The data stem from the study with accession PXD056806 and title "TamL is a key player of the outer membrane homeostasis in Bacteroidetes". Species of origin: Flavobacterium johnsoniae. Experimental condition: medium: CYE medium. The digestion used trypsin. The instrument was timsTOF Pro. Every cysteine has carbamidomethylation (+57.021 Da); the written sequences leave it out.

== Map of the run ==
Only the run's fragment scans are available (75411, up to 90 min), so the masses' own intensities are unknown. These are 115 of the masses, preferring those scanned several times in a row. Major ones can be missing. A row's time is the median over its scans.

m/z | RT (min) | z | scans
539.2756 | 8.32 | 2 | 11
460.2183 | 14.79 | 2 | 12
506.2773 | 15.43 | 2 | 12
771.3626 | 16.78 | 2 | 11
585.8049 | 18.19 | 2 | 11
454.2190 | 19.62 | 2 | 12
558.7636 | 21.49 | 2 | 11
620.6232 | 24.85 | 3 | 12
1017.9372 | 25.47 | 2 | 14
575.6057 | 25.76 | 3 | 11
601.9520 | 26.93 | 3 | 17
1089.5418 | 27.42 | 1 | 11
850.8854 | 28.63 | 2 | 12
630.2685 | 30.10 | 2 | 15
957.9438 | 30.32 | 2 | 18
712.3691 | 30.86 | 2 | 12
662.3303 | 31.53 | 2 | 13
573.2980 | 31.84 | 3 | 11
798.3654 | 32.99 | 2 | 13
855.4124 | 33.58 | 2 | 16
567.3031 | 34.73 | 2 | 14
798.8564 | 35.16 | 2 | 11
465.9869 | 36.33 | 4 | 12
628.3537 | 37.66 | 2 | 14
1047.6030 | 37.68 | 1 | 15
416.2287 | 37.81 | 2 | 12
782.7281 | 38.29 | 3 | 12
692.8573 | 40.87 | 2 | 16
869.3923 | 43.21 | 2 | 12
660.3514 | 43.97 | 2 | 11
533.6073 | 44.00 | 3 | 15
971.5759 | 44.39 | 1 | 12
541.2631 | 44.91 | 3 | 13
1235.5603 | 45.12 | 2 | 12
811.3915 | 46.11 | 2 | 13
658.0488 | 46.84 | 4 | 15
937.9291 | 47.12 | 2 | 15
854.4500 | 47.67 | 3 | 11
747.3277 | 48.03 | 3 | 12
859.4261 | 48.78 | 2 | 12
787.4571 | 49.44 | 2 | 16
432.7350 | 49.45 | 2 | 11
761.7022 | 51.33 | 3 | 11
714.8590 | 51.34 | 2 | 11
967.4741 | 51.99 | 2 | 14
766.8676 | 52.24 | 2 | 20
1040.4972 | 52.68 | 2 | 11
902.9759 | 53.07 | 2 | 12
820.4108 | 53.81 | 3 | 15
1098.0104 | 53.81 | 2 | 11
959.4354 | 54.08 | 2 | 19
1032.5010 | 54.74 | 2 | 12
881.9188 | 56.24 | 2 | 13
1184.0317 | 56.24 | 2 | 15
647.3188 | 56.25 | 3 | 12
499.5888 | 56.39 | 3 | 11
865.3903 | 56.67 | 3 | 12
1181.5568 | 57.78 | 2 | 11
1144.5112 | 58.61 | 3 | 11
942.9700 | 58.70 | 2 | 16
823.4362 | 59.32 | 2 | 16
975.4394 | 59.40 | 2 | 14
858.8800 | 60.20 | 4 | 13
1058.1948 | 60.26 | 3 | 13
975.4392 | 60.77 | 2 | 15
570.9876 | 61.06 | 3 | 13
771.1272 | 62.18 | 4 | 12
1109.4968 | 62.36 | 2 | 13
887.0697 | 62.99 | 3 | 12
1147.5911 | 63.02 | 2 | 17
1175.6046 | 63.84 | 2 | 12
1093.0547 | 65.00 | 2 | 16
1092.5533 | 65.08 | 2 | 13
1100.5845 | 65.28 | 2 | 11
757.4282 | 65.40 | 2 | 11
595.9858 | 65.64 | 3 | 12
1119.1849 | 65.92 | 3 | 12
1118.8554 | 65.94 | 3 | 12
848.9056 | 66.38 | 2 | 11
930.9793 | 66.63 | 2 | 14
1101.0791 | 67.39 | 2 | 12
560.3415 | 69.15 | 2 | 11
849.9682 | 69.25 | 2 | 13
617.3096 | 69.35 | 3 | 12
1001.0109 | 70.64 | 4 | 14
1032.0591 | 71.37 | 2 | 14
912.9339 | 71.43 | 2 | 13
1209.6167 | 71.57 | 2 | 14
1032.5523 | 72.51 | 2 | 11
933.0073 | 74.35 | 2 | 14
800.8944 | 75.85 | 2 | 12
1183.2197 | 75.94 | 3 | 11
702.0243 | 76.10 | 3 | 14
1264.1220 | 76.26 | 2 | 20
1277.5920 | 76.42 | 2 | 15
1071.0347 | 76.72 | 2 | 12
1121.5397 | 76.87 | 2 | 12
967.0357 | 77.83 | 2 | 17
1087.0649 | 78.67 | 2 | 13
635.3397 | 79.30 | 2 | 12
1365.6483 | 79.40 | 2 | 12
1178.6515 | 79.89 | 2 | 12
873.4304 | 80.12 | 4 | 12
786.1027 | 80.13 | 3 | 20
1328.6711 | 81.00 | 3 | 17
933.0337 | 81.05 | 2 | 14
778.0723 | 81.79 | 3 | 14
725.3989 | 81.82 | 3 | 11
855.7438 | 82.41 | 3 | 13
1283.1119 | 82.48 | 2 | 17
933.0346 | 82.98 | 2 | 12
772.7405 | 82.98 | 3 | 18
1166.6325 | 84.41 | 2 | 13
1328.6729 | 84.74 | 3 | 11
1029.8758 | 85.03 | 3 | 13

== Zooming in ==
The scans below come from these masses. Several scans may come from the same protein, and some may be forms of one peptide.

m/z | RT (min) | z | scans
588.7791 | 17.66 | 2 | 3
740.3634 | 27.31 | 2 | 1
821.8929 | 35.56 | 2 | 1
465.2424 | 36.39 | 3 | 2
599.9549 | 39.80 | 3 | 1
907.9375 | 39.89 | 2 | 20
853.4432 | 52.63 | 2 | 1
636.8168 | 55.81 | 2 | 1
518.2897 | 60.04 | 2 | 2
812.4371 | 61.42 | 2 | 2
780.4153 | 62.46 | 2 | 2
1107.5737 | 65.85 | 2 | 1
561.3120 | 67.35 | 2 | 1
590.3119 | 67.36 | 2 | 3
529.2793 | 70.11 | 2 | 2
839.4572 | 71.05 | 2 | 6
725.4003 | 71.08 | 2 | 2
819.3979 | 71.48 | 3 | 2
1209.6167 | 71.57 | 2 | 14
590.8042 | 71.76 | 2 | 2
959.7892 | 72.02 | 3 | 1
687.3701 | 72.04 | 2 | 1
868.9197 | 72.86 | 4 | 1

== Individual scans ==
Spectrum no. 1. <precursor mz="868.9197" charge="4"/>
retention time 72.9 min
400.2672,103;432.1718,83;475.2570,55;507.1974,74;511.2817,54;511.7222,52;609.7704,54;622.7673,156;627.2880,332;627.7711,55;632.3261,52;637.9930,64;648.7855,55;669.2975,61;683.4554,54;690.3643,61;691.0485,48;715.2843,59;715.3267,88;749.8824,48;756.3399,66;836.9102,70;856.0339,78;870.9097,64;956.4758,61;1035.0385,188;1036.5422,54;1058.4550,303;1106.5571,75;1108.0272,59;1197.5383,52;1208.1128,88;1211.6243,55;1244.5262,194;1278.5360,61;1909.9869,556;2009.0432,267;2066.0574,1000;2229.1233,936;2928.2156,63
Top hit: HGGDIFSTDQWYGVGT(-18.01)GLTNETAGNNDLGIPKR
Match probability: 15%
Lower-ranked matches: HGGDIFSTDQWYGVGTGLT(-18.01)NETAGNNDLGIPKR 15%; something unlisted 70%
The site of the modification is ambiguous.
Source protein: SusC-like TonB-dependent receptor (Fjoh_0403, A5FMY7), if the peptide is right
Annotation for the first candidate: y21 at 2066.0574, y22 at 2229.1233, y19 at 1909.9869, b6 at 627.2880, b10 at 1058.4550, y20 at 2009.0432, b11 at 1244.5262, b11++ at 622.7673, y3 at 400.2672, y23++ at 1208.1128, internal-STDQ at 432.1718, y22-NH3++ at 1106.5571, y6 at 683.4554, y14++ at 749.8824

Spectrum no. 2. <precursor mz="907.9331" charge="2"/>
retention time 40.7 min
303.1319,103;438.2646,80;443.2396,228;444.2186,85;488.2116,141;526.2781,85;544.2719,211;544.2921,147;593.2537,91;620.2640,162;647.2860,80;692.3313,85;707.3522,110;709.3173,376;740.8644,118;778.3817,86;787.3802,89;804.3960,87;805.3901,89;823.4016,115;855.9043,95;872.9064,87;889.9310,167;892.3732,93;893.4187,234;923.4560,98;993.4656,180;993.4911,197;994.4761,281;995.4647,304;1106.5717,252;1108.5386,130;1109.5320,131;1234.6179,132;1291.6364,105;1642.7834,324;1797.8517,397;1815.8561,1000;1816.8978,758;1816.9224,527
Top hit: TAYSTGGAITNAYTNGPR
Match probability: 99%
Source protein: SusC-like TonB-dependent receptor (Fjoh_0403, A5FMY7)
Annotation: b8 at 709.3173, y16 at 1642.7834, y10 at 1106.5717, y4 at 443.2396, y9 at 993.4656, b7-H2O at 620.2640, y5 at 544.2921, y12 at 1234.6179, b12 at 1108.5386, y6 at 707.3522, y13 at 1291.6364, internal-STGG at 303.1319, b10 at 923.4560, b9-H2O at 804.3960, y7 at 778.3817, y5-H2O at 526.2781

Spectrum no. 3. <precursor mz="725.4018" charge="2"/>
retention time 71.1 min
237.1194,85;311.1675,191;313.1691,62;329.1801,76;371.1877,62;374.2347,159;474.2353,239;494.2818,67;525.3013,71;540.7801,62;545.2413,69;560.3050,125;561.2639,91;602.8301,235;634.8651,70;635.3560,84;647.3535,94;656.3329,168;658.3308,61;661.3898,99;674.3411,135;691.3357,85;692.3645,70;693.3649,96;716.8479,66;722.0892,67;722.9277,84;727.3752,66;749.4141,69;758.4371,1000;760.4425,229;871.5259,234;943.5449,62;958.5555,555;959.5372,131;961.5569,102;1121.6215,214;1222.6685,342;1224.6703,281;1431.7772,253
Top hit: NITYSLPSSLVQK
Match probability: 99%
Source protein: SusC-like TonB-dependent receptor (Fjoh_0403, A5FMY7)
Annotation: y7 at 758.4371, y9 at 958.5555, y11 at 1222.6685, b4-H2O at 474.2353, y11-H2O++ at 602.8301, y8 at 871.5259, y10 at 1121.6215, b3-H2O at 311.1675, y3 at 374.2347, b6-H2O at 674.3411, y6 at 661.3898, b5-H2O at 561.2639, b3 at 329.1801, b6 at 692.3645

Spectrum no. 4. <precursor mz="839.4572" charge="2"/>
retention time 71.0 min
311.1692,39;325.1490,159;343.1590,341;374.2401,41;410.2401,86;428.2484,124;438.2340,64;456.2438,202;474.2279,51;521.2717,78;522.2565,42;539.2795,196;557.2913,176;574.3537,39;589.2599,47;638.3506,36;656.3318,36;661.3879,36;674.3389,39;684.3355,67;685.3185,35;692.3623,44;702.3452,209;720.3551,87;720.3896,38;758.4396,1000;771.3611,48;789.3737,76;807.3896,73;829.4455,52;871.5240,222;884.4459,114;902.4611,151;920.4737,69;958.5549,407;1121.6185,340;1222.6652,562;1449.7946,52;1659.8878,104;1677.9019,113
Compared with scan 3, this peptide measures about 228.11 Da heavier. Shared peaks include scan 3's y3, y6, y7, y8, y9, y10 and y11. Shifted by that mass: that scan's b3 to 557.2913 (b5 here), b6 to 920.4737 (b8 here).
Top hit: EVNITYSLPSSLVQK
Match probability: 99%
Source protein: SusC-like TonB-dependent receptor (Fjoh_0403, A5FMY7)
Annotation: y7 at 758.4396, y11 at 1222.6652, y9 at 958.5549, b3 at 343.1590, y10 at 1121.6185, y8 at 871.5240, b6-H2O at 702.3452, b4 at 456.2438, b5-H2O at 539.2795, b5 at 557.2913, b3-H2O at 325.1490, b8-H2O at 902.4611, a4 at 428.2484, p at 1677.9019, b6 at 720.3551, b7-H2O at 789.3737, b7 at 807.3896, b8 at 920.4737, b4-H2O at 438.2340, y13 at 1449.7946, a6 at 692.3623, y3 at 374.2401, y5 at 574.3537, y6 at 661.3879

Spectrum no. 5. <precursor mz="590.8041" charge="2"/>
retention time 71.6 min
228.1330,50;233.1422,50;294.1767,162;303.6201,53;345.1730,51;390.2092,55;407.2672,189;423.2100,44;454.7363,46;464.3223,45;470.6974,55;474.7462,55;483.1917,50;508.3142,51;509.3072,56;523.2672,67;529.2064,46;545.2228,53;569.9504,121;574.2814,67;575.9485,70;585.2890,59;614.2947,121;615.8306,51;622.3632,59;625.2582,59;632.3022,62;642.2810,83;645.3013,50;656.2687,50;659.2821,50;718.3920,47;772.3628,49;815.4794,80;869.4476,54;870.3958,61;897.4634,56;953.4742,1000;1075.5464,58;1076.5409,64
Top hit: NIGCN(+0.98)LTIKF
Match probability: 60%
Lower-ranked matches: something unlisted 40%
Source protein: SusC-like TonB-dependent receptor (Fjoh_0403, A5FMY7), if the peptide is right
Annotation: y8 at 953.4742, y3 at 407.2672, y2 at 294.1767, b8-NH3 at 870.3958, y4 at 508.3142, b6-NH3 at 656.2687, b2 at 228.1330

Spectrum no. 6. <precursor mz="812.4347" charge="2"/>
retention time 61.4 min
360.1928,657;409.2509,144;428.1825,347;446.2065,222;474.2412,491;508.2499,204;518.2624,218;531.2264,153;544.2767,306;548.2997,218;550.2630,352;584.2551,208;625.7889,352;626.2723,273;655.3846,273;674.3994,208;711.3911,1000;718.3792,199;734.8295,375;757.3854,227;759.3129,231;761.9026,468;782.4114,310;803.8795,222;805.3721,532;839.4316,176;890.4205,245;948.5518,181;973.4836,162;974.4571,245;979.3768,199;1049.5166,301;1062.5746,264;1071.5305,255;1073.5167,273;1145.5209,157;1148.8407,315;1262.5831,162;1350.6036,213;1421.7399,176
Top hit: TTPYVNEPITVVYK
Match probability: 90%
Source protein: Oxygen tolerance (SAMN05444388_10993, A0A1M5S1N8)
Annotation: y12++ at 711.3911, internal-PYV at 360.1928, b7 at 805.3721, y13++ at 761.9026, b5-H2O at 544.2767, y9 at 1062.5746, y8 at 948.5518, y12 at 1421.7399, y3 at 409.2509

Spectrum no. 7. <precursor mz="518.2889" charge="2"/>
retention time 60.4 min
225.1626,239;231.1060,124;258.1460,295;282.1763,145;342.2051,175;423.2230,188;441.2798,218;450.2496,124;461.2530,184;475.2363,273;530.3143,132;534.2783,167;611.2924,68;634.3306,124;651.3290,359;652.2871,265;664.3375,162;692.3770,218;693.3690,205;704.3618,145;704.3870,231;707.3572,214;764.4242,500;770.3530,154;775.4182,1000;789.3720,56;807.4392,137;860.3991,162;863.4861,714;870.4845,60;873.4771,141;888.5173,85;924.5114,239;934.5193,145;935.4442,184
Top hit: TAVLEVFEK
Match probability: 99%
Source protein: Fur family transcriptional regulator, ferric uptake regulator (SAMN05444388_108109, A0A1M6PK40)
Annotation: y7 at 863.4861, y6 at 764.4242, y5 at 651.3290, y2-H2O at 258.1460, y3 at 423.2230, y8 at 934.5193

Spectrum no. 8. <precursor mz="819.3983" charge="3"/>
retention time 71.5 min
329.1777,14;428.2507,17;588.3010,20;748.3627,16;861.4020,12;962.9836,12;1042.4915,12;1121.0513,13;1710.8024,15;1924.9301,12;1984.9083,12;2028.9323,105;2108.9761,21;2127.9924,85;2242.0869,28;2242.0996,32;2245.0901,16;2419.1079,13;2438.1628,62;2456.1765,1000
Top hit: NTLVNGGGVILEGVYADGTPNTTR with a calcium ion in place of two protons (+37.947 Da); the site is not settled
Match probability: 40%
Lower-ranked matches: something unlisted 60%
Source protein: SusC-like TonB-dependent receptor (Fjoh_0403, A5FMY7), if the peptide is right
Annotation: p at 2456.1765, y20 at 2028.9323, y21 at 2127.9924, y5 at 588.3010, b4 at 428.2507, b17 at 1710.8024, b3 at 329.1777, y22++ at 1121.0513, y8 at 861.4020

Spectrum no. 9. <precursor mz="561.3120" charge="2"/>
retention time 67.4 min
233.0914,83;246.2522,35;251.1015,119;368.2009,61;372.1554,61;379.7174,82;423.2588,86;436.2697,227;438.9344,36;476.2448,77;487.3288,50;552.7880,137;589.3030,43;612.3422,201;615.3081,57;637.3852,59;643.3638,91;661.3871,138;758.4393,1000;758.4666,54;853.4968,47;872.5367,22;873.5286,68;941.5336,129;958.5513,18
Against scan 3, the neutral mass is about 328.18 Da lighter. Recurring here: that scan's y6, y7 and y9.
Top hit: YSLPSSLVQK
Match probability: 99%
Source protein: SusC-like TonB-dependent receptor (Fjoh_0403, A5FMY7)
Annotation: y7 at 758.4393, y8++ at 436.2697, y6 at 661.3871, y9-NH3 at 941.5336, b2 at 251.1015, b2-H2O at 233.0914, y7++ at 379.7174, y4 at 487.3288, y9 at 958.5513

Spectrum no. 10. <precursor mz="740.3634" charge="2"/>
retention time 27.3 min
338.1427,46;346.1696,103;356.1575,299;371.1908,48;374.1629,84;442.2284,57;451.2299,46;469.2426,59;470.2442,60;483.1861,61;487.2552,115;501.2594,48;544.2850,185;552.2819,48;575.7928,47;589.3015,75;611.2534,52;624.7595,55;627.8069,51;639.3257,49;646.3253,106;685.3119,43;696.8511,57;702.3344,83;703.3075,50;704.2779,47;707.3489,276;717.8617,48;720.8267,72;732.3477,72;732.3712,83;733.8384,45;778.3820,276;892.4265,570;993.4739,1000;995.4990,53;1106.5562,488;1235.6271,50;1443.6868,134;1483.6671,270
Relative to scan 2, this peptide measures about 335.14 Da lighter. Recurring here: that scan's y5, y6, y7, y9 and y10.
Top hit: STGGAITNAYTNGPR
Match probability: 99%
Source protein: SusC-like TonB-dependent receptor (Fjoh_0403, A5FMY7)
Annotation: y9 at 993.4739, y8 at 892.4265, y10 at 1106.5562, b5-H2O at 356.1575, y6 at 707.3489, y7 at 778.3820, y5 at 544.2850, b6 at 487.2552, y13++ at 646.3253, a5 at 346.1696, b5 at 374.1629, b8 at 702.3344, y11++ at 589.3015, b6-H2O at 469.2426, y14++ at 696.8511, b8-NH3 at 685.3119

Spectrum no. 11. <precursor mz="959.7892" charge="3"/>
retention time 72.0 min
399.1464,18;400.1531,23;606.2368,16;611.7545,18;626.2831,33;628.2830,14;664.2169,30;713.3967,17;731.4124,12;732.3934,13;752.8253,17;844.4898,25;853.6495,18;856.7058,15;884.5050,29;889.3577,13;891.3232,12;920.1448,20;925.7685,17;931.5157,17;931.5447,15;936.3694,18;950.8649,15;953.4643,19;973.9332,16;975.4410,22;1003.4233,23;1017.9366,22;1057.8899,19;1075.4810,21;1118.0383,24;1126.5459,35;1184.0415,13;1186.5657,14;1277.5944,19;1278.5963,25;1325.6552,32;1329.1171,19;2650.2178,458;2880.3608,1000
Top hit: NIPDADPESGLGSNVGSQGLSIGSLPTTR with a calcium ion in place of two protons (+37.947 Da); the site is not settled
Match probability: 40%
Lower-ranked matches: something unlisted 60%
Source protein: SusC-like TonB-dependent receptor (Fjoh_0403, A5FMY7), if the peptide is right
Annotation: y27 at 2650.2178, y23++ at 1126.5459, b6 at 626.2831, y8 at 844.4898, y23-NH3++ at 1118.0383, y7-H2O at 713.3967, y9 at 931.5157, y24++ at 1184.0415, y7 at 731.4124

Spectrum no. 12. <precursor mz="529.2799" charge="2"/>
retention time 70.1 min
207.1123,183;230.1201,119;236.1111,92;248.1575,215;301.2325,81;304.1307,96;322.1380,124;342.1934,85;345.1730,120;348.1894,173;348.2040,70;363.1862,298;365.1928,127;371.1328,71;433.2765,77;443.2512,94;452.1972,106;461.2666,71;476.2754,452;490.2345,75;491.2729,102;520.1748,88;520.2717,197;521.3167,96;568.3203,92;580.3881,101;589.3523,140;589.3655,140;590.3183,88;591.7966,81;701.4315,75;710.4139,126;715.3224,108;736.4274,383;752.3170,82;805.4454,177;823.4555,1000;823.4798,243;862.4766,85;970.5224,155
Top hit: SFSFLIDTK
Match probability: 99%
Source protein: SusC-like TonB-dependent receptor (Fjoh_0403, A5FMY7)
Annotation: y7 at 823.4555, y4 at 476.2754, y6 at 736.4274, y3 at 363.1862, y2 at 248.1575, p-H2O++ at 520.2717, a2 at 207.1123, y7-H2O at 805.4454, internal-SFL at 348.1894, y8 at 970.5224, y5 at 589.3523, b3 at 322.1380, y3-H2O at 345.1730, b3-H2O at 304.1307, internal-LIDT at 443.2512

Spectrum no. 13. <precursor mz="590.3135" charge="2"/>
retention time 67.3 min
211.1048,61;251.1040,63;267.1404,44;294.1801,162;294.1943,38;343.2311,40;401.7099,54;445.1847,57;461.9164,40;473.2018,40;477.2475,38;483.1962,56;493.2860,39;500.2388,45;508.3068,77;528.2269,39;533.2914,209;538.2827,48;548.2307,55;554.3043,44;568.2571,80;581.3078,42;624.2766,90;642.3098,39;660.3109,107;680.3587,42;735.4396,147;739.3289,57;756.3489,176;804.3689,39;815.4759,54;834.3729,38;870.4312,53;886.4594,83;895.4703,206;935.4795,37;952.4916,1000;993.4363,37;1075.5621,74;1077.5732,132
Top hit: NIGCNLTIKF
Match probability: 99%
Source protein: SusC-like TonB-dependent receptor (Fjoh_0403, A5FMY7)
Annotation: y8 at 952.4916, y9++ at 533.2914, y7 at 895.4703, y2 at 294.1801, y6 at 735.4396, y4 at 508.3068, b2-NH3 at 211.1048, b4 at 445.1847, p-H2O++ at 581.3078, internal-TIK at 343.2311

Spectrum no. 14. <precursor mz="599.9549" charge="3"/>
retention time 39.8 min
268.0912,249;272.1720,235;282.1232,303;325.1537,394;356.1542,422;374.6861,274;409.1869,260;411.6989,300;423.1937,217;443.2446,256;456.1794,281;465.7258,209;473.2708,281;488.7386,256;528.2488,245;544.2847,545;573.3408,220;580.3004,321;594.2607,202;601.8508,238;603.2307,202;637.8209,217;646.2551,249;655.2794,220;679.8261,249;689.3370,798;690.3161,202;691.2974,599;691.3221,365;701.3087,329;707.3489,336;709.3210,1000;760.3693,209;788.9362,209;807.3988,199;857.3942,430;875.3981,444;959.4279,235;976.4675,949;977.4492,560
Top hit: unknown

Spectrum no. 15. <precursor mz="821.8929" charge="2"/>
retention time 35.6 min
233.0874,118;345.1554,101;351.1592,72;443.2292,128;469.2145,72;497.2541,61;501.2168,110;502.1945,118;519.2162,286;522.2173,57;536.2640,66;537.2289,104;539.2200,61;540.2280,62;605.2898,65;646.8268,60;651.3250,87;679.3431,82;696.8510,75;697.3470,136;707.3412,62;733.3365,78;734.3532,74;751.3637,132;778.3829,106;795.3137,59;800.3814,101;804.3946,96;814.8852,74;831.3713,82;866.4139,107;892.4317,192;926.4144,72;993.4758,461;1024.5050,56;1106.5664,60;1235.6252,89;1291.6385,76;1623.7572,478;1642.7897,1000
Against scan 10, the neutral mass is about 163.06 Da heavier. Recurring here: scan 10's y6, y7, y8, y9, y10 and y14++. Moved by the same mass: that scan's b5 to 537.2289 (b6 here).
Top hit: YSTGGAITNAYTNGPR
Match probability: 99%
Source protein: SusC-like TonB-dependent receptor (Fjoh_0403, A5FMY7)
Annotation: p at 1642.7897, y9 at 993.4758, b6-H2O at 519.2162, y8 at 892.4317, b8 at 751.3637, y4 at 443.2292, y7 at 778.3829, b6 at 537.2289, y13 at 1291.6385, y14++ at 696.8510, y6 at 707.3412, y10 at 1106.5664

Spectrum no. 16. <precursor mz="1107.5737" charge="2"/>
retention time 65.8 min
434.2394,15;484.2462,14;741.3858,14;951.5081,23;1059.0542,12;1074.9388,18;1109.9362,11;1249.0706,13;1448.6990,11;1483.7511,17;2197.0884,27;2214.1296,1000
Top hit: PESGLGSNVGSQGLSIGSLPTTR
Match probability: 60%
Lower-ranked matches: something unlisted 40%
Source protein: SusC-like TonB-dependent receptor (Fjoh_0403, A5FMY7), if the peptide is right
Annotation: p at 2214.1296, b16 at 1483.7511, b5 at 484.2462, y22++ at 1059.0542

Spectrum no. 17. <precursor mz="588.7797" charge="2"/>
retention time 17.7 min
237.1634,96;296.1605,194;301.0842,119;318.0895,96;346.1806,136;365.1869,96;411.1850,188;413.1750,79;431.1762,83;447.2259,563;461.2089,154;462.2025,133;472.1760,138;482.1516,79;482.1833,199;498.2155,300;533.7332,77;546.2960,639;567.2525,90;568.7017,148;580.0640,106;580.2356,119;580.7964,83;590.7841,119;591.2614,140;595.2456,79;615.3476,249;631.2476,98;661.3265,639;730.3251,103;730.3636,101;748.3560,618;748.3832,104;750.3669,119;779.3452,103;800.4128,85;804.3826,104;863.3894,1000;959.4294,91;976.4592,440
Top hit: EAIDSDVTGNR
Match probability: 99%
Source protein: Oxygen tolerance (SAMN05444388_10993, A0A1M5S1N8)
Annotation: y8 at 863.3894, y5 at 546.2960, y6 at 661.3265, y7 at 748.3560, y4 at 447.2259, y9 at 976.4592, b5-H2O at 498.2155, b3-H2O at 296.1605, b4-H2O at 411.1850, y3 at 346.1806, b7 at 730.3251, b6 at 631.2476, internal-DSD at 318.0895, y9-NH3 at 959.4294, internal-IDSD at 431.1762

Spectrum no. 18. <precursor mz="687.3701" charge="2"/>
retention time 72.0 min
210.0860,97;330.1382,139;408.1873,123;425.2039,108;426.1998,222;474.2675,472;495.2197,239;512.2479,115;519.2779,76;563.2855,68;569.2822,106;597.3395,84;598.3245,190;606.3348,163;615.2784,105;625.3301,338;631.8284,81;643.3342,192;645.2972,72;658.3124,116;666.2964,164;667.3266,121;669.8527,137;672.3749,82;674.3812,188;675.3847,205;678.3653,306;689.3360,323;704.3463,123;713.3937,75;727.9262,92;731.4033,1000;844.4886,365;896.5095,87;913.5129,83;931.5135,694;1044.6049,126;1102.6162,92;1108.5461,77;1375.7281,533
Top hit: GSQGLSIGSLPTTR
Match probability: 90%
Source protein: SusC-like TonB-dependent receptor (Fjoh_0403, A5FMY7)
Annotation: y7 at 731.4033, y9 at 931.5135, y4 at 474.2675, y8 at 844.4886, b7-H2O at 625.3301, p-H2O++ at 678.3653, b5-NH3 at 426.1998, b7 at 643.3342, y6 at 674.3812, y12-H2O++ at 606.3348, b4 at 330.1382, y10 at 1044.6049, b6-H2O at 512.2479, y9-H2O at 913.5129, y7-H2O at 713.3937

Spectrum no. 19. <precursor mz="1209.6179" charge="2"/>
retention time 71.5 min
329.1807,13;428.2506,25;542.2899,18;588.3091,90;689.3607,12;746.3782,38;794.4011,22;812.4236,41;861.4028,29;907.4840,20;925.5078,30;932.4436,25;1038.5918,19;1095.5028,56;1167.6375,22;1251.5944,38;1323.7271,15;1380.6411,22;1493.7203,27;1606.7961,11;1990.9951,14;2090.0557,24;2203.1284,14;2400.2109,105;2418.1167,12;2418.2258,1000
Top hit: NTLVNGGGVILEGVYADGTPNTTR
Match probability: 99%
Source protein: SusC-like TonB-dependent receptor (Fjoh_0403, A5FMY7)
Annotation: p at 2418.2258, y5 at 588.3091, y10 at 1095.5028, b9 at 812.4236, y7 at 746.3782, y12 at 1251.5944, b10 at 925.5078, y8 at 861.4028, y14 at 1493.7203, b4 at 428.2506, y9 at 932.4436, y21 at 2090.0557, b12 at 1167.6375, y13 at 1380.6411, b11 at 1038.5918, b5 at 542.2899, b14 at 1323.7271, y22 at 2203.1284, y20 at 1990.9951, b3 at 329.1807, y6 at 689.3607, y15 at 1606.7961

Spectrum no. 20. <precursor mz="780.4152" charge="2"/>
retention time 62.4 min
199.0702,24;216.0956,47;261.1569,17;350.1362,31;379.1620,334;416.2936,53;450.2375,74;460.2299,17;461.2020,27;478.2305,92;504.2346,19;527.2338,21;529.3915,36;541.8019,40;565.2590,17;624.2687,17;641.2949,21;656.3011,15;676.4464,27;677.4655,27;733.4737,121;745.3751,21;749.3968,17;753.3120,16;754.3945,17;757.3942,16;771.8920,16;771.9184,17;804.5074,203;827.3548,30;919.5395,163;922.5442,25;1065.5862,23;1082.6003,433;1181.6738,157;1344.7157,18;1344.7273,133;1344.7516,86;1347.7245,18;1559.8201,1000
Top hit: SQYVYDAGFIKLR
Match probability: 99%
Source protein: SusC-like TonB-dependent receptor (Fjoh_0403, A5FMY7)
Annotation: p at 1559.8201, y9 at 1082.6003, b3 at 379.1620, y7 at 804.5074, y8 at 919.5395, y10 at 1181.6738, y11 at 1344.7273, y6 at 733.4737, b4 at 478.2305, a4 at 450.2375, y3 at 416.2936, b2 at 216.0956, y9++ at 541.8019, y4 at 529.3915, internal-YDA at 350.1362, b7 at 827.3548, y5 at 676.4464, b4-NH3 at 461.2020, b2-NH3 at 199.0702, y9-NH3 at 1065.5862, b5 at 641.2949, b5-NH3 at 624.2687, p-NH3++ at 771.8920

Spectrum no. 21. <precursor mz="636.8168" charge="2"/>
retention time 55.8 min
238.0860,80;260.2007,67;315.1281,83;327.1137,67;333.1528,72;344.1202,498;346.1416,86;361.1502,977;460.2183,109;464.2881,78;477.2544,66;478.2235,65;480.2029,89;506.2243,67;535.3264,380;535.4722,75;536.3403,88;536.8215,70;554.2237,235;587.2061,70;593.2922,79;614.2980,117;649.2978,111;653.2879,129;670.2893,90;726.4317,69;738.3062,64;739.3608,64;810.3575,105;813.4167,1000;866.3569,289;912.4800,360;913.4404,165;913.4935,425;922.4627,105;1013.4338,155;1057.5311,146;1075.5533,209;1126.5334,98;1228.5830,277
Top hit: S(-18.01)QYVYDAGFIK
Match probability: 85%
Lower-ranked matches: something unlisted 15%
Source protein: SusC-like TonB-dependent receptor (Fjoh_0403, A5FMY7)
Annotation: y7 at 813.4167, b3 at 361.1502, b3-NH3 at 344.1202, y5 at 535.3264, y8 at 912.4800, b8 at 866.3569, y9 at 1075.5533, b9 at 1013.4338, y9-H2O at 1057.5311, b4 at 460.2183, b10 at 1126.5334, y10-H2O++ at 593.2922, y4 at 464.2881, a3 at 333.1528, y2 at 260.2007, b6 at 738.3062

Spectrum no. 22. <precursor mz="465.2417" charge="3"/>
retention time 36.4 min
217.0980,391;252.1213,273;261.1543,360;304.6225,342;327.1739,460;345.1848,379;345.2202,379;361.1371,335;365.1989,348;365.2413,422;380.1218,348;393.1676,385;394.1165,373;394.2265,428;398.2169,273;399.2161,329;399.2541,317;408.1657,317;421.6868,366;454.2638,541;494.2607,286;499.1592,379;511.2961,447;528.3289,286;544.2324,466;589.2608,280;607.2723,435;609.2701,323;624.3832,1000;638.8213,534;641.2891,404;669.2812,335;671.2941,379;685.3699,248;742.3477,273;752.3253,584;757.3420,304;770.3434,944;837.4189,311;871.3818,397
Top hit: TKFDDYLIHNK
Match probability: 99%
Source protein: Mechanosensing system component YbdG (SAMN05444388_110139, A0A1M5SU96)
Annotation: y5 at 624.3832, b6 at 770.3434, b6-H2O at 752.3253, y4 at 511.2961, b5 at 607.2723, y6++ at 394.2265, y2 at 261.1543, b5-H2O at 589.2608, y3 at 398.2169

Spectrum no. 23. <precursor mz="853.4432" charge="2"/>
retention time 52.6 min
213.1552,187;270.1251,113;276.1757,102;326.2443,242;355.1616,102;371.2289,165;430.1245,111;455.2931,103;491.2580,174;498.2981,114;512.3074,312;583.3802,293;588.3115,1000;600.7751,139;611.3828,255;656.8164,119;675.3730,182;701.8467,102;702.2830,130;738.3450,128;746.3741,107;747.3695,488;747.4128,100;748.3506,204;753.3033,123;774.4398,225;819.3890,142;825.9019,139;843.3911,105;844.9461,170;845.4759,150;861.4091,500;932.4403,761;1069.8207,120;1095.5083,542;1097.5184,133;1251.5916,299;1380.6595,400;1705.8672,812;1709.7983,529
Compared with scan 19, this peptide measures about 712.35 Da lighter. Shared peaks include scan 19's y5, y7, y8, y9, y10, y12 and y13. Moved by the same mass: scan 19's b11 to 326.2443 (b3 here), b12 to 455.2931 (b4 here), b14 to 611.3828 (b6 here).
Top hit: VILEGVYADGTPNTTR
Match probability: 99%
Source protein: SusC-like TonB-dependent receptor (Fjoh_0403, A5FMY7)
Annotation: y5 at 588.3115, p at 1705.8672, y9 at 932.4403, y10 at 1095.5083, y8 at 861.4091, y14++ at 747.3695, y13 at 1380.6595, b5 at 512.3074, y12 at 1251.5916, a6 at 583.3802, b6 at 611.3828, b3 at 326.2443, b7 at 774.4398, y4 at 491.2580, b8 at 845.4759, y7 at 746.3741, y8-H2O at 843.3911, b4 at 455.2931

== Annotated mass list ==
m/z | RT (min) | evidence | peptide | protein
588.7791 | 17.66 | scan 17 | EAIDSDVTGNR | Oxygen tolerance (A0A1M5S1N8)
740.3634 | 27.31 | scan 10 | STGGAITNAYTNGPR | SusC-like TonB-dependent receptor (A5FMY7)
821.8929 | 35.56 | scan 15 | YSTGGAITNAYTNGPR | SusC-like TonB-dependent receptor (A5FMY7)
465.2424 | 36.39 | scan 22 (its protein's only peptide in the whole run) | TKFDDYLIHNK | Mechanosensing system component YbdG (A0A1M5SU96) (rests on one peptide)
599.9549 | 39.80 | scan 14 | unknown | -
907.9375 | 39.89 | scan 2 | TAYSTGGAITNAYTNGPR | SusC-like TonB-dependent receptor (A5FMY7)
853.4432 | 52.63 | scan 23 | VILEGVYADGTPNTTR | SusC-like TonB-dependent receptor (A5FMY7)
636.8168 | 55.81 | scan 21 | S(-18.01)QYVYDAGFIK | SusC-like TonB-dependent receptor (A5FMY7)
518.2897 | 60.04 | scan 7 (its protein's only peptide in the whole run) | TAVLEVFEK | Fur family transcriptional regulator, ferric uptake regulator (A0A1M6PK40) (rests on one peptide)
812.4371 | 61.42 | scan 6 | TTPYVNEPITVVYK | Oxygen tolerance (A0A1M5S1N8)
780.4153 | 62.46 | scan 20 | SQYVYDAGFIKLR | SusC-like TonB-dependent receptor (A5FMY7)
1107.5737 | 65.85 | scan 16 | PESGLGSNVGSQGLSIGSLPTTR (uncertain) | SusC-like TonB-dependent receptor (A5FMY7), if the peptide is right
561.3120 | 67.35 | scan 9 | YSLPSSLVQK | SusC-like TonB-dependent receptor (A5FMY7)
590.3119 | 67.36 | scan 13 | NIGCNLTIKF | SusC-like TonB-dependent receptor (A5FMY7)
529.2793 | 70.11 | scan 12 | SFSFLIDTK | SusC-like TonB-dependent receptor (A5FMY7)
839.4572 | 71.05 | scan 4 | EVNITYSLPSSLVQK | SusC-like TonB-dependent receptor (A5FMY7)
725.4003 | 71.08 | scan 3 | NITYSLPSSLVQK | SusC-like TonB-dependent receptor (A5FMY7)
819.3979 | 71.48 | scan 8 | NTLVNGGGVILEGVYADGTPNTTR and a calcium ion in place of two protons (+37.947 Da), position not fixed by the fragments (only a guess) | SusC-like TonB-dependent receptor (A5FMY7), if the peptide is right
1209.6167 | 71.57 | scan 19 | NTLVNGGGVILEGVYADGTPNTTR | SusC-like TonB-dependent receptor (A5FMY7)
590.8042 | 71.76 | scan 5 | NIGCN(+0.98)LTIKF (uncertain) | SusC-like TonB-dependent receptor (A5FMY7), if the peptide is right
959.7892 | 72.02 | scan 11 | NIPDADPESGLGSNVGSQGLSIGSLPTTR, carrying a calcium ion in place of two protons (+37.947 Da) at an undetermined site (only a guess) | SusC-like TonB-dependent receptor (A5FMY7), if the peptide is right
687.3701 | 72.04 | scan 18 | GSQGLSIGSLPTTR | SusC-like TonB-dependent receptor (A5FMY7)
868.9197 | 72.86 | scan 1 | HGGDIFSTDQWYGVGT(-18.01)GLTNETAGNNDLGIPKR (only a guess) | SusC-like TonB-dependent receptor (A5FMY7), if the peptide is right

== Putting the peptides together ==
- Scans 2, 3, 4, 9, 10, 12, 13, 15, 18, 19, 20, 21 and 23: 13 peptides of SusC-like TonB-dependent receptor (Fjoh_0403, A5FMY7). These scans cover residues 913-921, 955-1024 and 1060-1083 of its 1083 residues. Scans 1, 5, 8, 11 and 16 may belong here too.
- Scans 6 and 17: 2 peptides of Oxygen tolerance (SAMN05444388_10993, A0A1M5S1N8). These scans cover residues 151-164 and 465-475 of its 584 residues.